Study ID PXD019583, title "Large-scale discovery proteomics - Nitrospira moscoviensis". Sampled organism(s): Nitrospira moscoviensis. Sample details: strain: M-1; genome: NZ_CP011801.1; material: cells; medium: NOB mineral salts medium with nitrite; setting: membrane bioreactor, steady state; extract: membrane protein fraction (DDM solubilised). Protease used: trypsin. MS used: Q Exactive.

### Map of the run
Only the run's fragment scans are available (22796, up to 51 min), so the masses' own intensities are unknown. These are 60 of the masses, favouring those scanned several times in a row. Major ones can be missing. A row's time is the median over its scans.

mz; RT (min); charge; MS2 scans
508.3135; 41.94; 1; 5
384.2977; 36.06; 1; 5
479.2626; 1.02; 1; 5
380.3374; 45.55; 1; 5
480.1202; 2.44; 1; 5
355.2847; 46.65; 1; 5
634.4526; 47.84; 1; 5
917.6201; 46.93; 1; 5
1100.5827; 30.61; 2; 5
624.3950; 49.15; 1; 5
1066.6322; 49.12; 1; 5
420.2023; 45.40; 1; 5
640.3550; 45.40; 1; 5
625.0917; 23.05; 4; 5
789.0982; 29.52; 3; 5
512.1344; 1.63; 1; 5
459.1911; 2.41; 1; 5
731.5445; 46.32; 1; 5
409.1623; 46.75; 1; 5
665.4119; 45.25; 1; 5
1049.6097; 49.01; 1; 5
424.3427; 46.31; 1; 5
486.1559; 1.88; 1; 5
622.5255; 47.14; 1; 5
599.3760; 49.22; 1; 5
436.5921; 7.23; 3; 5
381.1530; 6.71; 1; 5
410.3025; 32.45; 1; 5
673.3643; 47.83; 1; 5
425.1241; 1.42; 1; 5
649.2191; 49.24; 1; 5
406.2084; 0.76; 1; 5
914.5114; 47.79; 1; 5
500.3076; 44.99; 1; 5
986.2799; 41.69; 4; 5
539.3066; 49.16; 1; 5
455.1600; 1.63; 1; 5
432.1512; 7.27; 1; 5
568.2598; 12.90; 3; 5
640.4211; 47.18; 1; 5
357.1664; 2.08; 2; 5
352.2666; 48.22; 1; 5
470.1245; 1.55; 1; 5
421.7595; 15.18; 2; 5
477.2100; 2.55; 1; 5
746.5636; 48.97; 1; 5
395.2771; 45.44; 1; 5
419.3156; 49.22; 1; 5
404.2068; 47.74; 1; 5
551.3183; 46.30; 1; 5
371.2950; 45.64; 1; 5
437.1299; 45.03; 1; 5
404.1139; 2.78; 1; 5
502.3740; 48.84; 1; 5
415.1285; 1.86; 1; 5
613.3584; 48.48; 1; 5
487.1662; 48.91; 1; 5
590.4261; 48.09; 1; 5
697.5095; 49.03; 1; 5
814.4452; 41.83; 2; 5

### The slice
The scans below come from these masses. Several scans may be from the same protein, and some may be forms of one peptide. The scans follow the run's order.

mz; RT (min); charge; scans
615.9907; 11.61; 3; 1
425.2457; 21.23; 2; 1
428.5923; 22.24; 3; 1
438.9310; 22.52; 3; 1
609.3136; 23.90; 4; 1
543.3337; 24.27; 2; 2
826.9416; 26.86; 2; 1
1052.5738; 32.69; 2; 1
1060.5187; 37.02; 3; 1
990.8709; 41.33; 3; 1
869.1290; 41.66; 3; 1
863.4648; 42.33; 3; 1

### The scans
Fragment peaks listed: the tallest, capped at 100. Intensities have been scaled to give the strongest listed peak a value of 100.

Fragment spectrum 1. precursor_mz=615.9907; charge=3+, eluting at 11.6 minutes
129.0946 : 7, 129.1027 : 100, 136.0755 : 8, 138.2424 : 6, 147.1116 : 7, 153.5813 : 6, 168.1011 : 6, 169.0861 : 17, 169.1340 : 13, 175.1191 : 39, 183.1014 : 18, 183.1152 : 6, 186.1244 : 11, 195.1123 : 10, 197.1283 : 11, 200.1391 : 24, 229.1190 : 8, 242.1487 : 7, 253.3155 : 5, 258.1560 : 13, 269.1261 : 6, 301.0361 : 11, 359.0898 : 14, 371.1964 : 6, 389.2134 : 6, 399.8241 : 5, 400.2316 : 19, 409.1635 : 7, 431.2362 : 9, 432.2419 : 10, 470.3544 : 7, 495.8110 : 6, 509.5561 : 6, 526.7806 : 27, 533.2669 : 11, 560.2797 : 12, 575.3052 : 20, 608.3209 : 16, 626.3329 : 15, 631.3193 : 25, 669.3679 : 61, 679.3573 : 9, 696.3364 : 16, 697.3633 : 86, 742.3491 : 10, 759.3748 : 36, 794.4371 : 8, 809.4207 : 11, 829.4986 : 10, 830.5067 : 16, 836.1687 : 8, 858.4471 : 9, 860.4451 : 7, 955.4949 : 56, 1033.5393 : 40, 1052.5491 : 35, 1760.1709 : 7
Peak identities: 175.1191 = y1 +R; 431.2362 = y3 +QQ; 560.2797 = y4 +E; 631.3193 = y5 +A; 759.3748 = y6 +Q; 858.4471 = y7 +V; 955.4949 = y8 +P; 1052.5491 = y9 +P; 526.7806 = y9++; 575.3052 = y10++ +P; 258.1560 = b2 +TR; 697.3633 = b7; 742.3491 = y6-NH3; 679.3573 = b7-H2O; 669.3679 = a7; 169.1340 = internal-PV-CO; 195.1123 = internal-PP; 197.1283 = internal-PV
Candidate sequences:
1. TRPSPSAPPPVQAEQQR, probability 99%
From: Mannosylglycerate hydrolase MGH1-like glycoside hydrolase domain-containing protein (NITMOv2_0996, A0A0K2G902)

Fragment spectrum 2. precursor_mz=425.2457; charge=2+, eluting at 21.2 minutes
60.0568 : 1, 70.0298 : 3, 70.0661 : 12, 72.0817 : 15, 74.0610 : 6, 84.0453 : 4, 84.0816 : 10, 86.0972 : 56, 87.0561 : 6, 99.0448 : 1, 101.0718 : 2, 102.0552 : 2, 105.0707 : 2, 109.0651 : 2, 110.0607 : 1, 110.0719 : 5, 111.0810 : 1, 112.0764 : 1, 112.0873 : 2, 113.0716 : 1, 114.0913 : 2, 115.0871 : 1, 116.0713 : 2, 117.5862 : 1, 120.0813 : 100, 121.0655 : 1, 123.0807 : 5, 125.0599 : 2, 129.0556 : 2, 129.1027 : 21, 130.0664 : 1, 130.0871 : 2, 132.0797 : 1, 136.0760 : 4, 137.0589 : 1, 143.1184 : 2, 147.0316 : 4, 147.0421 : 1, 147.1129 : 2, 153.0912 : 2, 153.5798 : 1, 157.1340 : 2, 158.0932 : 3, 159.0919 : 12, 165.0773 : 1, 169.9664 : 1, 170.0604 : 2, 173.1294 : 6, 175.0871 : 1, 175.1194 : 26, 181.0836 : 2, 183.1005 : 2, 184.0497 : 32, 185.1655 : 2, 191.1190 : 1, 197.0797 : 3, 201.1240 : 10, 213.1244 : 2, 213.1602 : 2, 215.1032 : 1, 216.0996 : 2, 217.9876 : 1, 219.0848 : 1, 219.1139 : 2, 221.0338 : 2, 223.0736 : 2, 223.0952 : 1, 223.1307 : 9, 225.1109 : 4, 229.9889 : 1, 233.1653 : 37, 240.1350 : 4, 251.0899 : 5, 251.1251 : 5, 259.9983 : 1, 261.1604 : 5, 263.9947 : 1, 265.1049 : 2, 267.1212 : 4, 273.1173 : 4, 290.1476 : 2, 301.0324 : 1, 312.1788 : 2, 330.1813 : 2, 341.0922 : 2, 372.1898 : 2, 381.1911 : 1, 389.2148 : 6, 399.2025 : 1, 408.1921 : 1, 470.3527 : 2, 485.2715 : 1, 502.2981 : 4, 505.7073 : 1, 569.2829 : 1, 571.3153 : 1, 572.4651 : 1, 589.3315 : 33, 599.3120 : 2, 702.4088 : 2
Peak identities: 175.1194 = y1 +R; 290.1476 = y2 +D; 389.2148 = y3 +V; 502.2981 = y4 +L; 589.3315 = y5 +S; 702.4088 = y6 +L; 261.1604 = b2 +FL; 158.0932 = y1-NH3; 273.1173 = y2-NH3; 372.1898 = y3-NH3; 485.2715 = y4-NH3; 571.3153 = y5-H2O; 330.1813 = b3-H2O; 233.1653 = a2; 173.1294 = internal-LS-CO; 185.1655 = internal-LV-CO; 201.1240 = internal-LS; 213.1602 = internal-LV; 215.1032 = internal-VD; 72.0817 = imm(V); 86.0972 = imm(L/I); 112.0873 = imm(R-NH3); 120.0813 = imm(F)
Candidate sequences:
1. FLSLVDR, probability 99%
From: Mannosylglycerate hydrolase MGH1-like glycoside hydrolase domain-containing protein (NITMOv2_0996, A0A0K2G902)

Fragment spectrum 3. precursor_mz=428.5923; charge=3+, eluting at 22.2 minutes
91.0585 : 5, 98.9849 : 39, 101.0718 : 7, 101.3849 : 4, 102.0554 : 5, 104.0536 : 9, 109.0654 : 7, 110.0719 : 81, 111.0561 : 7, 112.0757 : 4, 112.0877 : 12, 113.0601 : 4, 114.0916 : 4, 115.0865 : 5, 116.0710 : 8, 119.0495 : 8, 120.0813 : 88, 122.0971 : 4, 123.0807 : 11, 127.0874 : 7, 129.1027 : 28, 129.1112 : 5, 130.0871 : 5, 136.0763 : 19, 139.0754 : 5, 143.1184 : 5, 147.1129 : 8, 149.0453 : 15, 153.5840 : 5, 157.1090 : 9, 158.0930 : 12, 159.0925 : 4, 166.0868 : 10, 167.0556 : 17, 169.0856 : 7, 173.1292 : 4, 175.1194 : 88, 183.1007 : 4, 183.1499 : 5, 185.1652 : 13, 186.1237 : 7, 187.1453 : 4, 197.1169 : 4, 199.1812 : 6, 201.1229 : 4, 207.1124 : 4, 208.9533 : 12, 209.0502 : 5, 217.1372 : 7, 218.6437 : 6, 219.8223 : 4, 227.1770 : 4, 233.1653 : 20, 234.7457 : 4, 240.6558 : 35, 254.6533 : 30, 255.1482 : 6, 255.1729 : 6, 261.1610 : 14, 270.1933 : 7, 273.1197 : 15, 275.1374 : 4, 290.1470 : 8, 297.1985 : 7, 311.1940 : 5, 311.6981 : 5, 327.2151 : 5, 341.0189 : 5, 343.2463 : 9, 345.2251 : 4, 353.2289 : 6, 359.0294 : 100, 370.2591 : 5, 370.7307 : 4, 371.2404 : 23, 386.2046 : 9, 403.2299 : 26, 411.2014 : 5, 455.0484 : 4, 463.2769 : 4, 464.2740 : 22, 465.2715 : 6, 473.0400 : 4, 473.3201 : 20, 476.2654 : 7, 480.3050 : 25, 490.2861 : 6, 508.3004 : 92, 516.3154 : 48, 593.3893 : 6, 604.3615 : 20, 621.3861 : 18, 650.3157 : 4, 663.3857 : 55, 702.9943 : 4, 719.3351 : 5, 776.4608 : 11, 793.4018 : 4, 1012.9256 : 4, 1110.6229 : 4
Peak identities: 175.1194 = y1 +R; 290.1470 = y2 +D; 403.2299 = y3 +L; 516.3154 = y4 +L; 663.3857 = y5 +F; 776.4608 = y6 +L; 270.1933 = b2 +RL; 371.2404 = b3 +T; 186.1237 = b3++; 508.3004 = b4 +H; 254.6533 = b4++; 621.3861 = b5 +L; 311.1940 = b5++; 157.1090 = y1-H2O; 158.0930 = y1-NH3; 273.1197 = y2-NH3; 386.2046 = y3-NH3; 1110.6229 = y9-NH3; 127.0874 = b2-NH3++; 353.2289 = b3-H2O; 490.2861 = b4-H2O; 604.3615 = b5-NH3; 129.1112 = a1; 343.2463 = a3; 480.3050 = a4; 593.3893 = a5; 199.1812 = internal-LL-CO; 227.1770 = internal-LL; 233.1653 = internal-LF-CO; 261.1610 = internal-LF; 110.0719 = imm(H); 112.0877 = imm(R-NH3); 120.0813 = imm(F)
Candidate sequences:
1. RLTHLFLLDR, probability 99%
From: Mannosylglycerate hydrolase MGH1-like glycoside hydrolase domain-containing protein (NITMOv2_0996, A0A0K2G902)

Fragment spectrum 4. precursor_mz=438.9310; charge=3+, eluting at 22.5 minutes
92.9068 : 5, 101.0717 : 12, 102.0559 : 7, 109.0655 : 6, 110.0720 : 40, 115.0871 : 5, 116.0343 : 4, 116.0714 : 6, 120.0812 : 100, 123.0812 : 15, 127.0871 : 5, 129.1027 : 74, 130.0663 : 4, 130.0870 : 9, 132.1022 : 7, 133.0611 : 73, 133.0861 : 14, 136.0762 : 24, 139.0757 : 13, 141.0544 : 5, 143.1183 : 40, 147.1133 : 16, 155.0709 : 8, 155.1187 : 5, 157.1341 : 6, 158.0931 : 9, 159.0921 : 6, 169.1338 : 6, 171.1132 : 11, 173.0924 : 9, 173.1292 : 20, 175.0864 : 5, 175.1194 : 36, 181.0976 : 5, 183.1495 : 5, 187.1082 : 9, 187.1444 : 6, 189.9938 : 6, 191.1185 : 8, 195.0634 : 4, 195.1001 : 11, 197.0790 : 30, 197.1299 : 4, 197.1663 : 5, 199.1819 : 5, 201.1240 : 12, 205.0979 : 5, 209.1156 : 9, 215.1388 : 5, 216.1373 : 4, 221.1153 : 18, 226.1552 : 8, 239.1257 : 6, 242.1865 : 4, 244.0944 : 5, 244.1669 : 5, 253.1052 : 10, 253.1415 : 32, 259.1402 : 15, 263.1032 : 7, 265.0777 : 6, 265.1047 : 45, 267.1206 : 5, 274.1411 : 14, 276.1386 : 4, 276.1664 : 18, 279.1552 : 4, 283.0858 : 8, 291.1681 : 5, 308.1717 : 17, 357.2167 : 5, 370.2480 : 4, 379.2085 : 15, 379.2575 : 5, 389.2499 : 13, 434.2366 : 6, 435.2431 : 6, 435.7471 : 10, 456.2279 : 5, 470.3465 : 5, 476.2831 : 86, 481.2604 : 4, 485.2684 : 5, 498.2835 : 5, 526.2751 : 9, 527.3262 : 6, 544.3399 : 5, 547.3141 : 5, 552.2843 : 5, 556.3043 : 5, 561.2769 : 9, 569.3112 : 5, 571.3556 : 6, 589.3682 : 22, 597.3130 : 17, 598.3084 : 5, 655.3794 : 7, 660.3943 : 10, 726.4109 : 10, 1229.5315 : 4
Peak identities: 175.1194 = y1 +R; 276.1664 = y2 +T; 389.2499 = y3 +L; 476.2831 = y4 +S; 589.3682 = y5 +L; 171.1132 = b2 +GI; 527.3262 = b5 +KID; 655.3794 = b6 +Q; 726.4109 = b7 +A; 158.0931 = y1-NH3; 259.1402 = y2-NH3; 571.3556 = y5-H2O; 143.1183 = a2; 357.2167 = internal-KID; 101.0717 = imm(Q)
Candidate sequences:
1. GIKIDQALSLTR, probability 99%
From: Uncharacterized protein (NITMOv2_3773, A0A0K2GH35)

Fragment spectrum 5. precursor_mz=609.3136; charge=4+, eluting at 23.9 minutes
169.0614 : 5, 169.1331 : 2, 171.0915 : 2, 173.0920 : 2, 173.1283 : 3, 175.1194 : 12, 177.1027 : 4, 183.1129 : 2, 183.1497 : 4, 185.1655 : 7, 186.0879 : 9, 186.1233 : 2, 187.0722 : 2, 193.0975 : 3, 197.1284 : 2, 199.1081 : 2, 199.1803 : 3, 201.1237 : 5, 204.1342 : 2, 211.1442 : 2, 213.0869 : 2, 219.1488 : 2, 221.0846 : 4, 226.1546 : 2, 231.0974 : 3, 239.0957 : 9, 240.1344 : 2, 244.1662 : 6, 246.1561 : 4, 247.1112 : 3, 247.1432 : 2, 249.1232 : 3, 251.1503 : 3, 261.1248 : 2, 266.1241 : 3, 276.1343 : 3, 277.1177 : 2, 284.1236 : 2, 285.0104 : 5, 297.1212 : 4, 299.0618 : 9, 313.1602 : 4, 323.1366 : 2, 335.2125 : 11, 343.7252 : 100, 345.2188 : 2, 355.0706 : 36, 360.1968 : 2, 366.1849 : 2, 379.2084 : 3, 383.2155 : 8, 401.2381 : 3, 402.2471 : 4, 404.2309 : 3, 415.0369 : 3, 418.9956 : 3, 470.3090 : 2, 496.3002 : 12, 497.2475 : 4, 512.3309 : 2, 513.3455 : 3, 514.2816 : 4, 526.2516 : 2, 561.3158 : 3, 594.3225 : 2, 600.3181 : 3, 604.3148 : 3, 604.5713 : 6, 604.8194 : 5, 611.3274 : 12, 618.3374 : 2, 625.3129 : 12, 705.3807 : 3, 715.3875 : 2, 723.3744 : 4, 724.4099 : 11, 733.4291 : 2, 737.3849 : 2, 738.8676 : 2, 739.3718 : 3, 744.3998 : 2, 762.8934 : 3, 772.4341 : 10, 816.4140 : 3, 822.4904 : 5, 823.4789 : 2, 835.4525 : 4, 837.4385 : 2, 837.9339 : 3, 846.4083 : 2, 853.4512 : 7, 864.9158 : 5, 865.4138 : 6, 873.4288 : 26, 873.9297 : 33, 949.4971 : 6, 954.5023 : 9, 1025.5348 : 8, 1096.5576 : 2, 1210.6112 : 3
Peak identities: 175.1194 = y1 +R; 246.1561 = y2 +A; 383.2155 = y3 +H; 496.3002 = y4 +I; 611.3274 = y5 +D; 724.4099 = y6 +I; 853.4512 = y7 +E; 954.5023 = y8 +T; 1025.5348 = y9 +A; 1210.6112 = y11 +GQ; 247.1112 = b2 +VM[Oxidation]; 360.1968 = b3 +I; 625.3129 = b5 +HQ; 313.1602 = b5++; 835.4525 = b7 +PL; 949.4971 = b9 +GG; 1096.5576 = b10 +F; 366.1849 = y3-NH3; 183.1129 = b2-CH4SO; 561.3158 = b5-CH4SO; 379.2084 = internal-IHQ; 600.3181 = internal-PLGGFQ
Candidate sequences:
1. VM[Oxidation]IHQPLGGFQGQATEIDIHAR, probability 99%
From: ATP-dependent Clp protease proteolytic subunit (clpP, A0A0K2G6Z7)

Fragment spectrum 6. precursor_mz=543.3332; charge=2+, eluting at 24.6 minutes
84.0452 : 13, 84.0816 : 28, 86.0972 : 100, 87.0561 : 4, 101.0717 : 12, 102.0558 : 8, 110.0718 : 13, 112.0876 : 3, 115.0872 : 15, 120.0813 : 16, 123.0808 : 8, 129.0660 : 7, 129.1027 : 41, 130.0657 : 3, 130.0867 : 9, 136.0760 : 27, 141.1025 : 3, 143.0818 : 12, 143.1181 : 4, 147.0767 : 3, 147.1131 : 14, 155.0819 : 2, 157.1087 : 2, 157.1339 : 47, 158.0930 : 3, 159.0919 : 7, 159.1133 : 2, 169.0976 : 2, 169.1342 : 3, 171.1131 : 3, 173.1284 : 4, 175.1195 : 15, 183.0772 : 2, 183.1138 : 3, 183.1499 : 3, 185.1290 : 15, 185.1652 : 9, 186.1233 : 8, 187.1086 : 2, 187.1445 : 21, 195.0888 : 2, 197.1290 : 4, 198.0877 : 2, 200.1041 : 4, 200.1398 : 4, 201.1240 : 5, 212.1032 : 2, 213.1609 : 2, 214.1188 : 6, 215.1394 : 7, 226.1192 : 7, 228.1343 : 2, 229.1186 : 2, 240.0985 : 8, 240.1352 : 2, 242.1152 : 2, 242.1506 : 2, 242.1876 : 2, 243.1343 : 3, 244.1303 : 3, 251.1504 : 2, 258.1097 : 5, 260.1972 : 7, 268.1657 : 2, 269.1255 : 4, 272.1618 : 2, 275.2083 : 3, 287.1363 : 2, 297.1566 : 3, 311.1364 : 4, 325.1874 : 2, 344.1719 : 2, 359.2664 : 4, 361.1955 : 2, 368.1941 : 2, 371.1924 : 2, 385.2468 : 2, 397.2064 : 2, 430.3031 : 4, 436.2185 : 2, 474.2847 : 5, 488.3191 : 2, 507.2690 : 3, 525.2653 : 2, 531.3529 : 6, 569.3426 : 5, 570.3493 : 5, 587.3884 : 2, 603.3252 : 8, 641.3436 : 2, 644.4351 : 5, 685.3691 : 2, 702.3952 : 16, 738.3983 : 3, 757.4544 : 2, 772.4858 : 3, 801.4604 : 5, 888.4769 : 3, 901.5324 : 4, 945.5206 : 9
Peak identities: 147.1131 = y1 +K; 260.1972 = y2 +L; 359.2664 = y3 +V; 430.3031 = y4 +A; 531.3529 = y5 +T; 644.4351 = y6 +L; 901.5324 = y8 +EQ; 185.1290 = b2 +AI; 129.1027 = y1-H2O; 130.0867 = y1-NH3; 242.1876 = y2-H2O; 157.1339 = a2; 272.1618 = internal-TAV; 371.1924 = internal-IEQ; 385.2468 = internal-LTAV; 84.0452 = imm(E-H2O); 84.0816 = imm(K-NH3); 86.0972 = imm(L/I); 101.0717 = imm(Q); 102.0558 = imm(E)
Candidate sequences:
1. AIEQLTAVLK, probability 99%
From: Uncharacterized protein (NITMOv2_3773, A0A0K2GH35)
Probably co-isolated: AAGSVVELWR (2+), giving 143.0818 = b2; 175.1195 = y1; 200.1041 = b3; 287.1363 = b4; 474.2847 = y3; 603.3252 = y4; 702.3952 = y5; 801.4604 = y6; 945.5206 = y8

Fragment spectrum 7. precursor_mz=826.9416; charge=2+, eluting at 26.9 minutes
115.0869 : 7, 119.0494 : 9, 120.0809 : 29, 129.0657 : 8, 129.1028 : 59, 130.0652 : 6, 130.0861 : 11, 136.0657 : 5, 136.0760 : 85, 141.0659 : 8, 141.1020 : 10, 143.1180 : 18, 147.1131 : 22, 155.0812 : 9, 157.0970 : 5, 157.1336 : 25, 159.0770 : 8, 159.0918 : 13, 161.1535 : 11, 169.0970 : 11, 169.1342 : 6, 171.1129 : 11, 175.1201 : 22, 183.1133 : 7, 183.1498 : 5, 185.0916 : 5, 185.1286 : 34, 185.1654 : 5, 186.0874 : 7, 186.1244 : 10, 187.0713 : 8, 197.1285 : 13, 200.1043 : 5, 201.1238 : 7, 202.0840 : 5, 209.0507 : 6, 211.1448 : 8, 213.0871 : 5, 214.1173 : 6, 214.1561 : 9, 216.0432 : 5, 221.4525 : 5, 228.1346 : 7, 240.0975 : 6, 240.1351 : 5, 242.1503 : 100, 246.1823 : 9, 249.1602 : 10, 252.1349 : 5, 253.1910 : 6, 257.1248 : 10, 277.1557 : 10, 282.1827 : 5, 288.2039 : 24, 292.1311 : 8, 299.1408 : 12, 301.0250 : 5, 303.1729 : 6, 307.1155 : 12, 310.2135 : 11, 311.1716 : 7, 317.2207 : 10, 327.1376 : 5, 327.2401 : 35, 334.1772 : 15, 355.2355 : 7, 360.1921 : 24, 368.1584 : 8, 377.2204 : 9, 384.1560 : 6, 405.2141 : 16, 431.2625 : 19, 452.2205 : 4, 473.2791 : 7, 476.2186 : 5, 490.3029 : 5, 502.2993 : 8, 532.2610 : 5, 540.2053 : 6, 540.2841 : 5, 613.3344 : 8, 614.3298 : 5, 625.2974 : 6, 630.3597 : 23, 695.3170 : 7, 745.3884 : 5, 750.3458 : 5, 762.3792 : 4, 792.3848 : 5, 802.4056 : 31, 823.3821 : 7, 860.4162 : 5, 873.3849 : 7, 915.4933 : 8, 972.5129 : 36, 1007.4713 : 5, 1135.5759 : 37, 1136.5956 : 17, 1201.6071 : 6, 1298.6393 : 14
Peak identities: 147.1131 = y1 +K; 246.1823 = y2 +V; 317.2207 = y3 +A; 431.2625 = y4 +N; 502.2993 = y5 +A; 630.3597 = y6 +Q; 745.3884 = y7 +D; 802.4056 = y8 +G; 915.4933 = y9 +L; 972.5129 = y10 +G; 1135.5759 = y11 +Y; 1298.6393 = y12 +Y; 185.1286 = b2 +LA; 242.1503 = b3 +G; 355.2355 = b4 +L; 129.1028 = y1-H2O; 130.0861 = y1-NH3; 613.3344 = y6-NH3; 157.1336 = a2; 214.1561 = a3; 327.2401 = a4; 129.0657 = internal-AG; 143.1180 = internal-GL-CO; 171.1129 = internal-GL; 186.0874 = internal-AN; 200.1043 = internal-QA; 228.1346 = internal-GLG; 249.1602 = internal-LY-CO; 257.1248 = internal-ANA; 277.1557 = internal-LY; 299.1408 = internal-YY-CO; 327.1376 = internal-YY; 334.1772 = internal-GLY; 384.1560 = internal-YYG; 405.2141 = internal-AGLY; 136.0760 = imm(Y)
Candidate sequences:
1. LAGLYYGLGDQANAVK, probability 99%
From: Uncharacterized protein (NITMOv2_3773, A0A0K2GH35)

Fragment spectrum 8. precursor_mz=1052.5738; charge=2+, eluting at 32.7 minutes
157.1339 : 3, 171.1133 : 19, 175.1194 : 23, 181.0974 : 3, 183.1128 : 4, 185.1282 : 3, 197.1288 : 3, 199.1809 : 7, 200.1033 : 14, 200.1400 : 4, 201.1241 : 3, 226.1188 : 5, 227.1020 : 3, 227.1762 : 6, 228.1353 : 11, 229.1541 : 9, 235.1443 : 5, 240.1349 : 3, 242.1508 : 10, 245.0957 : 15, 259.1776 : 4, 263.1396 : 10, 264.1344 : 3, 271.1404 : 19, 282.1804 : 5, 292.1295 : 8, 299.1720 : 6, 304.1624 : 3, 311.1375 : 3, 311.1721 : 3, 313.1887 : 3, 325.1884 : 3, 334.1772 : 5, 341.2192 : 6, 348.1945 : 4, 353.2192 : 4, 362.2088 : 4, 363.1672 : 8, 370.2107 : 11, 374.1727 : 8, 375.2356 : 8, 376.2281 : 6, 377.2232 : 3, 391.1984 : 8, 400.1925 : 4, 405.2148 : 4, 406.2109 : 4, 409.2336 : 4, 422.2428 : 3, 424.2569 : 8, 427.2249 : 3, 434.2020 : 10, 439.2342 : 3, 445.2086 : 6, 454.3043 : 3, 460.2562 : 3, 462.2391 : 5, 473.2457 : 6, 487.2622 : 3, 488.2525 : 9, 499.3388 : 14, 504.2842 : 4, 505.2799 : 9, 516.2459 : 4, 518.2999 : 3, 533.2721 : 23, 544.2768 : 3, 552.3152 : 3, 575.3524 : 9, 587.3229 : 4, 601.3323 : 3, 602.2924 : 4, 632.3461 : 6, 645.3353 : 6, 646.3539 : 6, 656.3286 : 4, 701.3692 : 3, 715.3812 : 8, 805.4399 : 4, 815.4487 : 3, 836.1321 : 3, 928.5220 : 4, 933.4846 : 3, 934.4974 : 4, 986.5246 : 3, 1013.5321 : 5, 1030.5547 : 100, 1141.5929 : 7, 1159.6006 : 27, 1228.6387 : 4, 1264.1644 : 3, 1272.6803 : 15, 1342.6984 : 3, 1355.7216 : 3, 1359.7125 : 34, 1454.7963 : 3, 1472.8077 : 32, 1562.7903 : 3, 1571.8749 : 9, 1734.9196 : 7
Peak identities: 175.1194 = y1 +R; 375.2356 = y3 +SL; 575.3524 = y5 +TV; 805.4399 = y7 +TE; 1030.5547 = y10 +PGA; 1159.6006 = y11 +E; 1272.6803 = y12 +L; 1359.7125 = y13 +S; 1472.8077 = y14 +L; 1571.8749 = y15 +V; 1734.9196 = y16 +Y; 171.1133 = b2 +VA; 242.1508 = b3 +A; 370.2107 = b4 +Q; 533.2721 = b5 +Y; 632.3461 = b6 +V; 1013.5321 = y10-NH3; 1141.5929 = y11-H2O; 1342.6984 = y13-NH3; 1454.7963 = y14-H2O; 516.2459 = b5-NH3; 928.5220 = b9-NH3; 505.2799 = a5; 183.1128 = internal-LS-H2O; 200.1033 = internal-AQ; 201.1241 = internal-LS; 226.1188 = internal-PGA; 227.1020 = internal-EP; 235.1443 = internal-YV-CO; 263.1396 = internal-YV; 264.1344 = internal-QY-CO; 271.1404 = internal-AAQ; 292.1295 = internal-QY; 363.1672 = internal-AQY; 391.1984 = internal-QYV; 434.2020 = internal-AAQY; 462.2391 = internal-AQYV; 504.2842 = internal-QYVL
Candidate sequences:
1. VAAQYVLSLEPGATETVSLR, probability 99%
From: Mannosylglycerate hydrolase MGH1-like glycoside hydrolase domain-containing protein (NITMOv2_0996, A0A0K2G902)

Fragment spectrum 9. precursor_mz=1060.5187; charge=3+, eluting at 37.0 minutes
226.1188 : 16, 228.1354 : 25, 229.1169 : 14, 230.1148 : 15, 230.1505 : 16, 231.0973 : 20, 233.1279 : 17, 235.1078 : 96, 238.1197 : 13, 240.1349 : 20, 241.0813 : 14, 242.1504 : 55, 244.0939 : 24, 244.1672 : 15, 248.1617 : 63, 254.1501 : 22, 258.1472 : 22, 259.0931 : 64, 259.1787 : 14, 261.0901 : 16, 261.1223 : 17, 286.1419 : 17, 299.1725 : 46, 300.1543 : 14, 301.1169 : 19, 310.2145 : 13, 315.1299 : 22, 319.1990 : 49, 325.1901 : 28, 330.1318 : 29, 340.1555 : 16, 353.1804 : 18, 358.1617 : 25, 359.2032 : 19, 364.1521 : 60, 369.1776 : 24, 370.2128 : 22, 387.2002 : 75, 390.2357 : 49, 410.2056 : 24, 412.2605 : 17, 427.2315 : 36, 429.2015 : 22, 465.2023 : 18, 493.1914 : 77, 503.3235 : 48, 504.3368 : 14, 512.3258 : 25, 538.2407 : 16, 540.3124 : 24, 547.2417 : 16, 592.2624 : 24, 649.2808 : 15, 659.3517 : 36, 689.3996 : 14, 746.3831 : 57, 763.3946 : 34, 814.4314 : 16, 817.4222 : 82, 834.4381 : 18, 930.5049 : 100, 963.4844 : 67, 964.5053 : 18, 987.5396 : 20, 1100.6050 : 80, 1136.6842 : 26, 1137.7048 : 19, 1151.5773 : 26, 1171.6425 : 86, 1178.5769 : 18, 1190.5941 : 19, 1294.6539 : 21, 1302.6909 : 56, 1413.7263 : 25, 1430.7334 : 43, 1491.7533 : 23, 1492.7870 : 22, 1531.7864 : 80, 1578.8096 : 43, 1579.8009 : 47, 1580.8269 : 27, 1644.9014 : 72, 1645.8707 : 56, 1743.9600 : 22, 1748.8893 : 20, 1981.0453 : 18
Peak identities: 387.2002 = y3 +PDR; 258.1472 = y4++ +K; 659.3517 = y6 +SG; 746.3831 = y7 +S; 817.4222 = y8 +A; 930.5049 = y9 +L; 1100.6050 = y11 +GI; 1171.6425 = y12 +A; 1302.6909 = y13 +M; 1430.7334 = y14 +Q; 1531.7864 = y15 +T; 1644.9014 = y16 +L; 1743.9600 = y17 +V; 235.1078 = b2 +YA; 364.1521 = b3 +E; 493.1914 = b4 +E; 592.2624 = b5 +V; 649.2808 = b6 +G; 1413.7263 = y14-NH3; 814.4314 = y16-NH3++; 465.2023 = a4; 228.1354 = internal-QV; 229.1169 = internal-EV; 230.1148 = internal-TQ; 231.0973 = internal-EE-CO; 241.0813 = internal-EE-H2O; 242.1504 = internal-AGI; 244.0939 = internal-QD; 259.0931 = internal-EE; 286.1419 = internal-EVG; 299.1725 = internal-AQV; 301.1169 = internal-GQD; 315.1299 = internal-QDA; 330.1318 = internal-AEE; 358.1617 = internal-EEV; 370.2128 = internal-SGKP; 429.2015 = internal-AEEV
Candidate sequences:
1. YAEEVGEGTGQDAQVLTQMAGILASSGKPDR with an M+1 precursor, probability 90%
From: Uncharacterized protein (NITMOv2_3773, A0A0K2GH35)

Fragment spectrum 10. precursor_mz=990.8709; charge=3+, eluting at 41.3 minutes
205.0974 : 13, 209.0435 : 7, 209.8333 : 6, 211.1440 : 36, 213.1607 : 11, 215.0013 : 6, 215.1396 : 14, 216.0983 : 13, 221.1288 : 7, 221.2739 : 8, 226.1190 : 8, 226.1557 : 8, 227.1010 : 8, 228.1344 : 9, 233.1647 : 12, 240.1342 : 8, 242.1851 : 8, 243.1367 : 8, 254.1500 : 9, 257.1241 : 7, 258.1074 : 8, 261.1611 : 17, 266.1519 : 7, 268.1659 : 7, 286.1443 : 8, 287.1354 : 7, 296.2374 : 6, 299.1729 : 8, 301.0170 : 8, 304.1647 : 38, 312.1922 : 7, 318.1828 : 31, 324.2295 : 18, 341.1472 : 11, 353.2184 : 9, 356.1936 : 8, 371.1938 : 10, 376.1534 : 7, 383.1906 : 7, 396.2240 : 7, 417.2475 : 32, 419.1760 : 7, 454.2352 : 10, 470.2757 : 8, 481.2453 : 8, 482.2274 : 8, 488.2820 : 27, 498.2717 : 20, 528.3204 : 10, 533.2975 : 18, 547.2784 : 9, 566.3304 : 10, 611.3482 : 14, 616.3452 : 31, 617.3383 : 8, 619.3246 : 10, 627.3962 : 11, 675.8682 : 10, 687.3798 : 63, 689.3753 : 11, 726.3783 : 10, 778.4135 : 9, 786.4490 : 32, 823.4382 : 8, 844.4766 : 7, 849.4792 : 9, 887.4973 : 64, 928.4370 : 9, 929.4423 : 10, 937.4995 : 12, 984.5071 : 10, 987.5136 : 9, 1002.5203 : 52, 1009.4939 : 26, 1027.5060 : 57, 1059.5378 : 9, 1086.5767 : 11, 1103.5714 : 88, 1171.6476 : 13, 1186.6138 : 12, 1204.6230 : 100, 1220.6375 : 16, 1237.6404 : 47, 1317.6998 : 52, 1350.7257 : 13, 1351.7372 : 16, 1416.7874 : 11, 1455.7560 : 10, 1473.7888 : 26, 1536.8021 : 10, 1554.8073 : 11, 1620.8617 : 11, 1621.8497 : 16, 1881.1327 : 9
Peak identities: 304.1647 = y2 +ER; 417.2475 = y3 +I; 488.2820 = y4 +A; 616.3452 = y5 +Q; 687.3798 = y6 +A; 786.4490 = y7 +V; 887.4973 = y8 +T; 1002.5203 = y9 +D; 1103.5714 = y10 +T; 1204.6230 = y11 +T; 1317.6998 = y12 +L; 1416.7874 = y13 +V; 1473.7888 = y14 +G; 1620.8617 = y15 +F; 228.1344 = b3 +GIG; 356.1936 = b4 +Q; 498.2717 = b6 +AA; 611.3482 = b7 +L; 726.3783 = b8 +D; 928.4370 = b10 +SD; 1027.5060 = b11 +V; 1237.6404 = b13 +PI; 1350.7257 = b14 +I; 1554.8073 = b16 +FG; 287.1354 = y2-NH3; 470.2757 = y4-H2O; 984.5071 = y9-H2O; 1186.6138 = y11-H2O; 481.2453 = b6-NH3; 1009.4939 = b11-H2O; 1536.8021 = b16-H2O; 205.0974 = internal-FG; 211.1440 = internal-PI; 213.1607 = internal-VL; 215.1396 = internal-LT; 233.1647 = internal-IF-CO; 243.1367 = internal-IE; 257.1241 = internal-GQA; 261.1611 = internal-IF; 299.1729 = internal-IGQ; 318.1828 = internal-IFG; 324.2295 = internal-PII; 371.1938 = internal-AALD; 419.1760 = internal-TTDT; 528.3204 = internal-PIIFG; 929.4423 = b10 isotope; 1351.7372 = b14 isotope
Candidate sequences:
1. GIGQAALDSDVPIIFGVLTTDTVAQAIER, probability 99%
From: 6,7-dimethyl-8-ribityllumazine synthase (ribE, A0A0K2G9T0)

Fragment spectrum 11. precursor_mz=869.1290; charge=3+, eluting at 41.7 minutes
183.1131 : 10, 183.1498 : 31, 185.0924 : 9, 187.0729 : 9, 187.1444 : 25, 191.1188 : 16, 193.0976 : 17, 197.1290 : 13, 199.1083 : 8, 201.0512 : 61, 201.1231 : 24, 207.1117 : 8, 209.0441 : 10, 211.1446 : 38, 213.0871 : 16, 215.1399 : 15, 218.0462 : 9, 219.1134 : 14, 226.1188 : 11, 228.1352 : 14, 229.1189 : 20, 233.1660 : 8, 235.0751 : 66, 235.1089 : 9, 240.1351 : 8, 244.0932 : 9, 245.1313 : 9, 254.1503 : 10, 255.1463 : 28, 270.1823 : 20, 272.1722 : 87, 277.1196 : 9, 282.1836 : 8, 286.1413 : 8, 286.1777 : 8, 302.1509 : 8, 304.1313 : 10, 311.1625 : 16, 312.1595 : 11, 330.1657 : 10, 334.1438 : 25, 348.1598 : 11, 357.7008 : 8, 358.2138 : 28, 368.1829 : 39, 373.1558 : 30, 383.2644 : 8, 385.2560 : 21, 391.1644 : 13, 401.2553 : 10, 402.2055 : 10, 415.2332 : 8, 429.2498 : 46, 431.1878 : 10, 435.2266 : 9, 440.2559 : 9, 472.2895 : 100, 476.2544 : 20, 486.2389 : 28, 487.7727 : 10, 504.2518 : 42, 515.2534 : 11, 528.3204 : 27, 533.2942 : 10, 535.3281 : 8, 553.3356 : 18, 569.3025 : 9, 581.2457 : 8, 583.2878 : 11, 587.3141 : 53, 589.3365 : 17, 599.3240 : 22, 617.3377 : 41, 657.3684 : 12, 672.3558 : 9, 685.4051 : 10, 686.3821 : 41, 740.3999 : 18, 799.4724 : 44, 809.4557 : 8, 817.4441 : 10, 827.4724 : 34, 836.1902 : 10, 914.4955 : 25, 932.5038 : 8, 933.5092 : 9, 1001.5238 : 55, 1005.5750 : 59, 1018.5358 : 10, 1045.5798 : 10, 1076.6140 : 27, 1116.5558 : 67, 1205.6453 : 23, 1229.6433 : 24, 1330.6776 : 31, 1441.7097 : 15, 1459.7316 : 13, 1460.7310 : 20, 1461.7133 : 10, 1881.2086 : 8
Peak identities: 272.1722 = y2 +PR; 385.2560 = y3 +L; 472.2895 = y4 +S; 587.3141 = y5 +D; 686.3821 = y6 +V; 799.4724 = y7 +L; 914.4955 = y8 +D; 1001.5238 = y9 +S; 1116.5558 = y10 +D; 1229.6433 = y11 +L; 1330.6776 = y12 +T; 1459.7316 = y13 +E; 235.0751 = b2 +SM[Oxidation]; 334.1438 = b3 +V; 391.1644 = b4 +G; 504.2518 = b5 +L; 617.3377 = b6 +I; 827.4724 = b8 +PL; 1045.5798 = b10 +FA; 255.1463 = y2-NH3; 228.1352 = y4-NH3++; 569.3025 = y5-H2O; 1441.7097 = y13-H2O; 373.1558 = b4-H2O; 486.2389 = b5-H2O; 553.3356 = b6-CH4SO; 599.3240 = b6-H2O; 809.4557 = b8-H2O; 476.2544 = a5; 589.3365 = a6; 183.1131 = internal-SL-H2O; 183.1498 = internal-IP-CO; 187.1444 = internal-TL-CO; 191.1188 = internal-FA-CO; 197.1290 = internal-TL-H2O; 201.1231 = internal-SL; 211.1446 = internal-IP; 215.1399 = internal-TL; 219.1134 = internal-FA; 229.1189 = internal-VE; 270.1823 = internal-VGL; 304.1313 = internal-M[Oxidation]VG; 330.1657 = internal-VET; 358.2138 = internal-PLF; 383.2644 = internal-VGLI; 429.2498 = internal-PLFA; 528.3204 = internal-PLFAV; 1460.7310 = y13 isotope
Candidate sequences:
1. SM[Oxidation]VGLIPLFAVETLDSDLVDSLPR with an M+2 precursor, probability 99%
From: Mannosylglycerate hydrolase MGH1-like glycoside hydrolase domain-containing protein (NITMOv2_0996, A0A0K2G902)

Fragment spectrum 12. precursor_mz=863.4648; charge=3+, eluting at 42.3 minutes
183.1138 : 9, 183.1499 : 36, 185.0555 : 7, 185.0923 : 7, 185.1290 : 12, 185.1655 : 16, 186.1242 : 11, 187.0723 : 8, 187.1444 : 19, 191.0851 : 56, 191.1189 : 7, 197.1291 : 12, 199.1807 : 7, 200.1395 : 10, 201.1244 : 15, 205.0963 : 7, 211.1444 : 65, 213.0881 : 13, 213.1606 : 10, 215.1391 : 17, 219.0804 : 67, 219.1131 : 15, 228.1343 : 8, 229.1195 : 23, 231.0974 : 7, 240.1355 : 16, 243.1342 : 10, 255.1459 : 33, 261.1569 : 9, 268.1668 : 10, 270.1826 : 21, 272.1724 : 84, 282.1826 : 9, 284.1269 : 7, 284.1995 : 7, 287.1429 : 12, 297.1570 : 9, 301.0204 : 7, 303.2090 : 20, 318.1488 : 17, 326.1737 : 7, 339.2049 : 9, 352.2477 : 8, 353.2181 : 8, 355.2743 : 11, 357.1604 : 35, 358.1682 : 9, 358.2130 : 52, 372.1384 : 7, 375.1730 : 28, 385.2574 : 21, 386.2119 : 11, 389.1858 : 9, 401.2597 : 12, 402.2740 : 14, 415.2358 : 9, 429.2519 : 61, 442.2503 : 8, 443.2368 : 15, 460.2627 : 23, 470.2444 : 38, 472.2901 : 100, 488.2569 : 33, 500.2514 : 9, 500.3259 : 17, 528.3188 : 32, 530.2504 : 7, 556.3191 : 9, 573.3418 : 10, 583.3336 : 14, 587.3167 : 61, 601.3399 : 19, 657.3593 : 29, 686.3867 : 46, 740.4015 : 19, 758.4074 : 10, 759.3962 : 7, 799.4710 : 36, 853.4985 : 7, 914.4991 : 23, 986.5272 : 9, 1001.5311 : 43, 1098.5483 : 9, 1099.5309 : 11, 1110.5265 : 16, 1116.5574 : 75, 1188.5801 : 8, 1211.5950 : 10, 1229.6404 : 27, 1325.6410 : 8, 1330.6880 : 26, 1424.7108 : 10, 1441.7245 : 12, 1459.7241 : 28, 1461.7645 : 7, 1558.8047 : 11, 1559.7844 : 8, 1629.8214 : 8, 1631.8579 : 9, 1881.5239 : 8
Peak identities: 272.1724 = y2 +PR; 385.2574 = y3 +L; 472.2901 = y4 +S; 587.3167 = y5 +D; 686.3867 = y6 +V; 799.4710 = y7 +L; 914.4991 = y8 +D; 1001.5311 = y9 +S; 1116.5574 = y10 +D; 1229.6404 = y11 +L; 1330.6880 = y12 +T; 1459.7241 = y13 +E; 1558.8047 = y14 +V; 219.0804 = b2 +SM; 318.1488 = b3 +V; 375.1730 = b4 +G; 488.2569 = b5 +L; 601.3399 = b6 +I; 255.1459 = y2-NH3; 228.1343 = y4-NH3++; 1098.5483 = y10-H2O; 1099.5309 = y10-NH3; 1441.7245 = y13-H2O; 357.1604 = b4-H2O; 470.2444 = b5-H2O; 583.3336 = b6-H2O; 191.0851 = a2; 460.2627 = a5; 573.3418 = a6; 183.1138 = internal-SL-H2O; 183.1499 = internal-IP-CO; 185.1655 = internal-LV-CO; 187.1444 = internal-TL-CO; 191.1189 = internal-FA-CO; 197.1291 = internal-TL-H2O; 201.1244 = internal-SL; 211.1444 = internal-IP; 213.0881 = internal-ET-H2O; 213.1606 = internal-LV; 215.1391 = internal-TL; 219.1131 = internal-FA; 229.1195 = internal-VE; 231.0974 = internal-ET; 270.1826 = internal-VGL; 284.1995 = internal-GLI; 358.2130 = internal-PLF; 429.2519 = internal-PLFA; 528.3188 = internal-PLFAV; 657.3593 = internal-PLFAVE
Candidate sequences:
1. SMVGLIPLFAVETLDSDLVDSLPR with an M+1 precursor, probability 99%
From: Mannosylglycerate hydrolase MGH1-like glycoside hydrolase domain-containing protein (NITMOv2_0996, A0A0K2G902)

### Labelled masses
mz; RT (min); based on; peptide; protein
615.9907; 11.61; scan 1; TRPSPSAPPPVQAEQQR; Mannosylglycerate hydrolase MGH1-like glycoside hydrolase domain-containing protein (A0A0K2G902)
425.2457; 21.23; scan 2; FLSLVDR; Mannosylglycerate hydrolase MGH1-like glycoside hydrolase domain-containing protein (A0A0K2G902)
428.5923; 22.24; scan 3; RLTHLFLLDR; Mannosylglycerate hydrolase MGH1-like glycoside hydrolase domain-containing protein (A0A0K2G902)
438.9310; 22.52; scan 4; GIKIDQALSLTR; Uncharacterized protein (A0A0K2GH35)
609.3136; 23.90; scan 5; VM[Oxidation]IHQPLGGFQGQATEIDIHAR; clpP
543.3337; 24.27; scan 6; AIEQLTAVLK; Uncharacterized protein (A0A0K2GH35)
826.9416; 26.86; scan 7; LAGLYYGLGDQANAVK; Uncharacterized protein (A0A0K2GH35)
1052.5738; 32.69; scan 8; VAAQYVLSLEPGATETVSLR; Mannosylglycerate hydrolase MGH1-like glycoside hydrolase domain-containing protein (A0A0K2G902)
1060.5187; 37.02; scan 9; YAEEVGEGTGQDAQVLTQMAGILASSGKPDR with an M+1 precursor; Uncharacterized protein (A0A0K2GH35)
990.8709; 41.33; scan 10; GIGQAALDSDVPIIFGVLTTDTVAQAIER; ribE
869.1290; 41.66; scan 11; SM[Oxidation]VGLIPLFAVETLDSDLVDSLPR with an M+2 precursor; Mannosylglycerate hydrolase MGH1-like glycoside hydrolase domain-containing protein (A0A0K2G902)
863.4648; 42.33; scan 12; SMVGLIPLFAVETLDSDLVDSLPR with an M+1 precursor; Mannosylglycerate hydrolase MGH1-like glycoside hydrolase domain-containing protein (A0A0K2G902)

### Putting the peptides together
- Scans 1, 2, 3, 8, 11 and 12: 5 peptides of Mannosylglycerate hydrolase MGH1-like glycoside hydrolase domain-containing protein (NITMOv2_0996, A0A0K2G902). These scans cover residues 4-20, 311-330, 651-674, 705-711 and 825-834 of its 892 residues.
- Scans 4, 6, 7 and 9: 4 peptides of Uncharacterized protein (NITMOv2_3773, A0A0K2GH35). These scans cover residues 82-128, 300-309 and 465-476 of its 592 residues.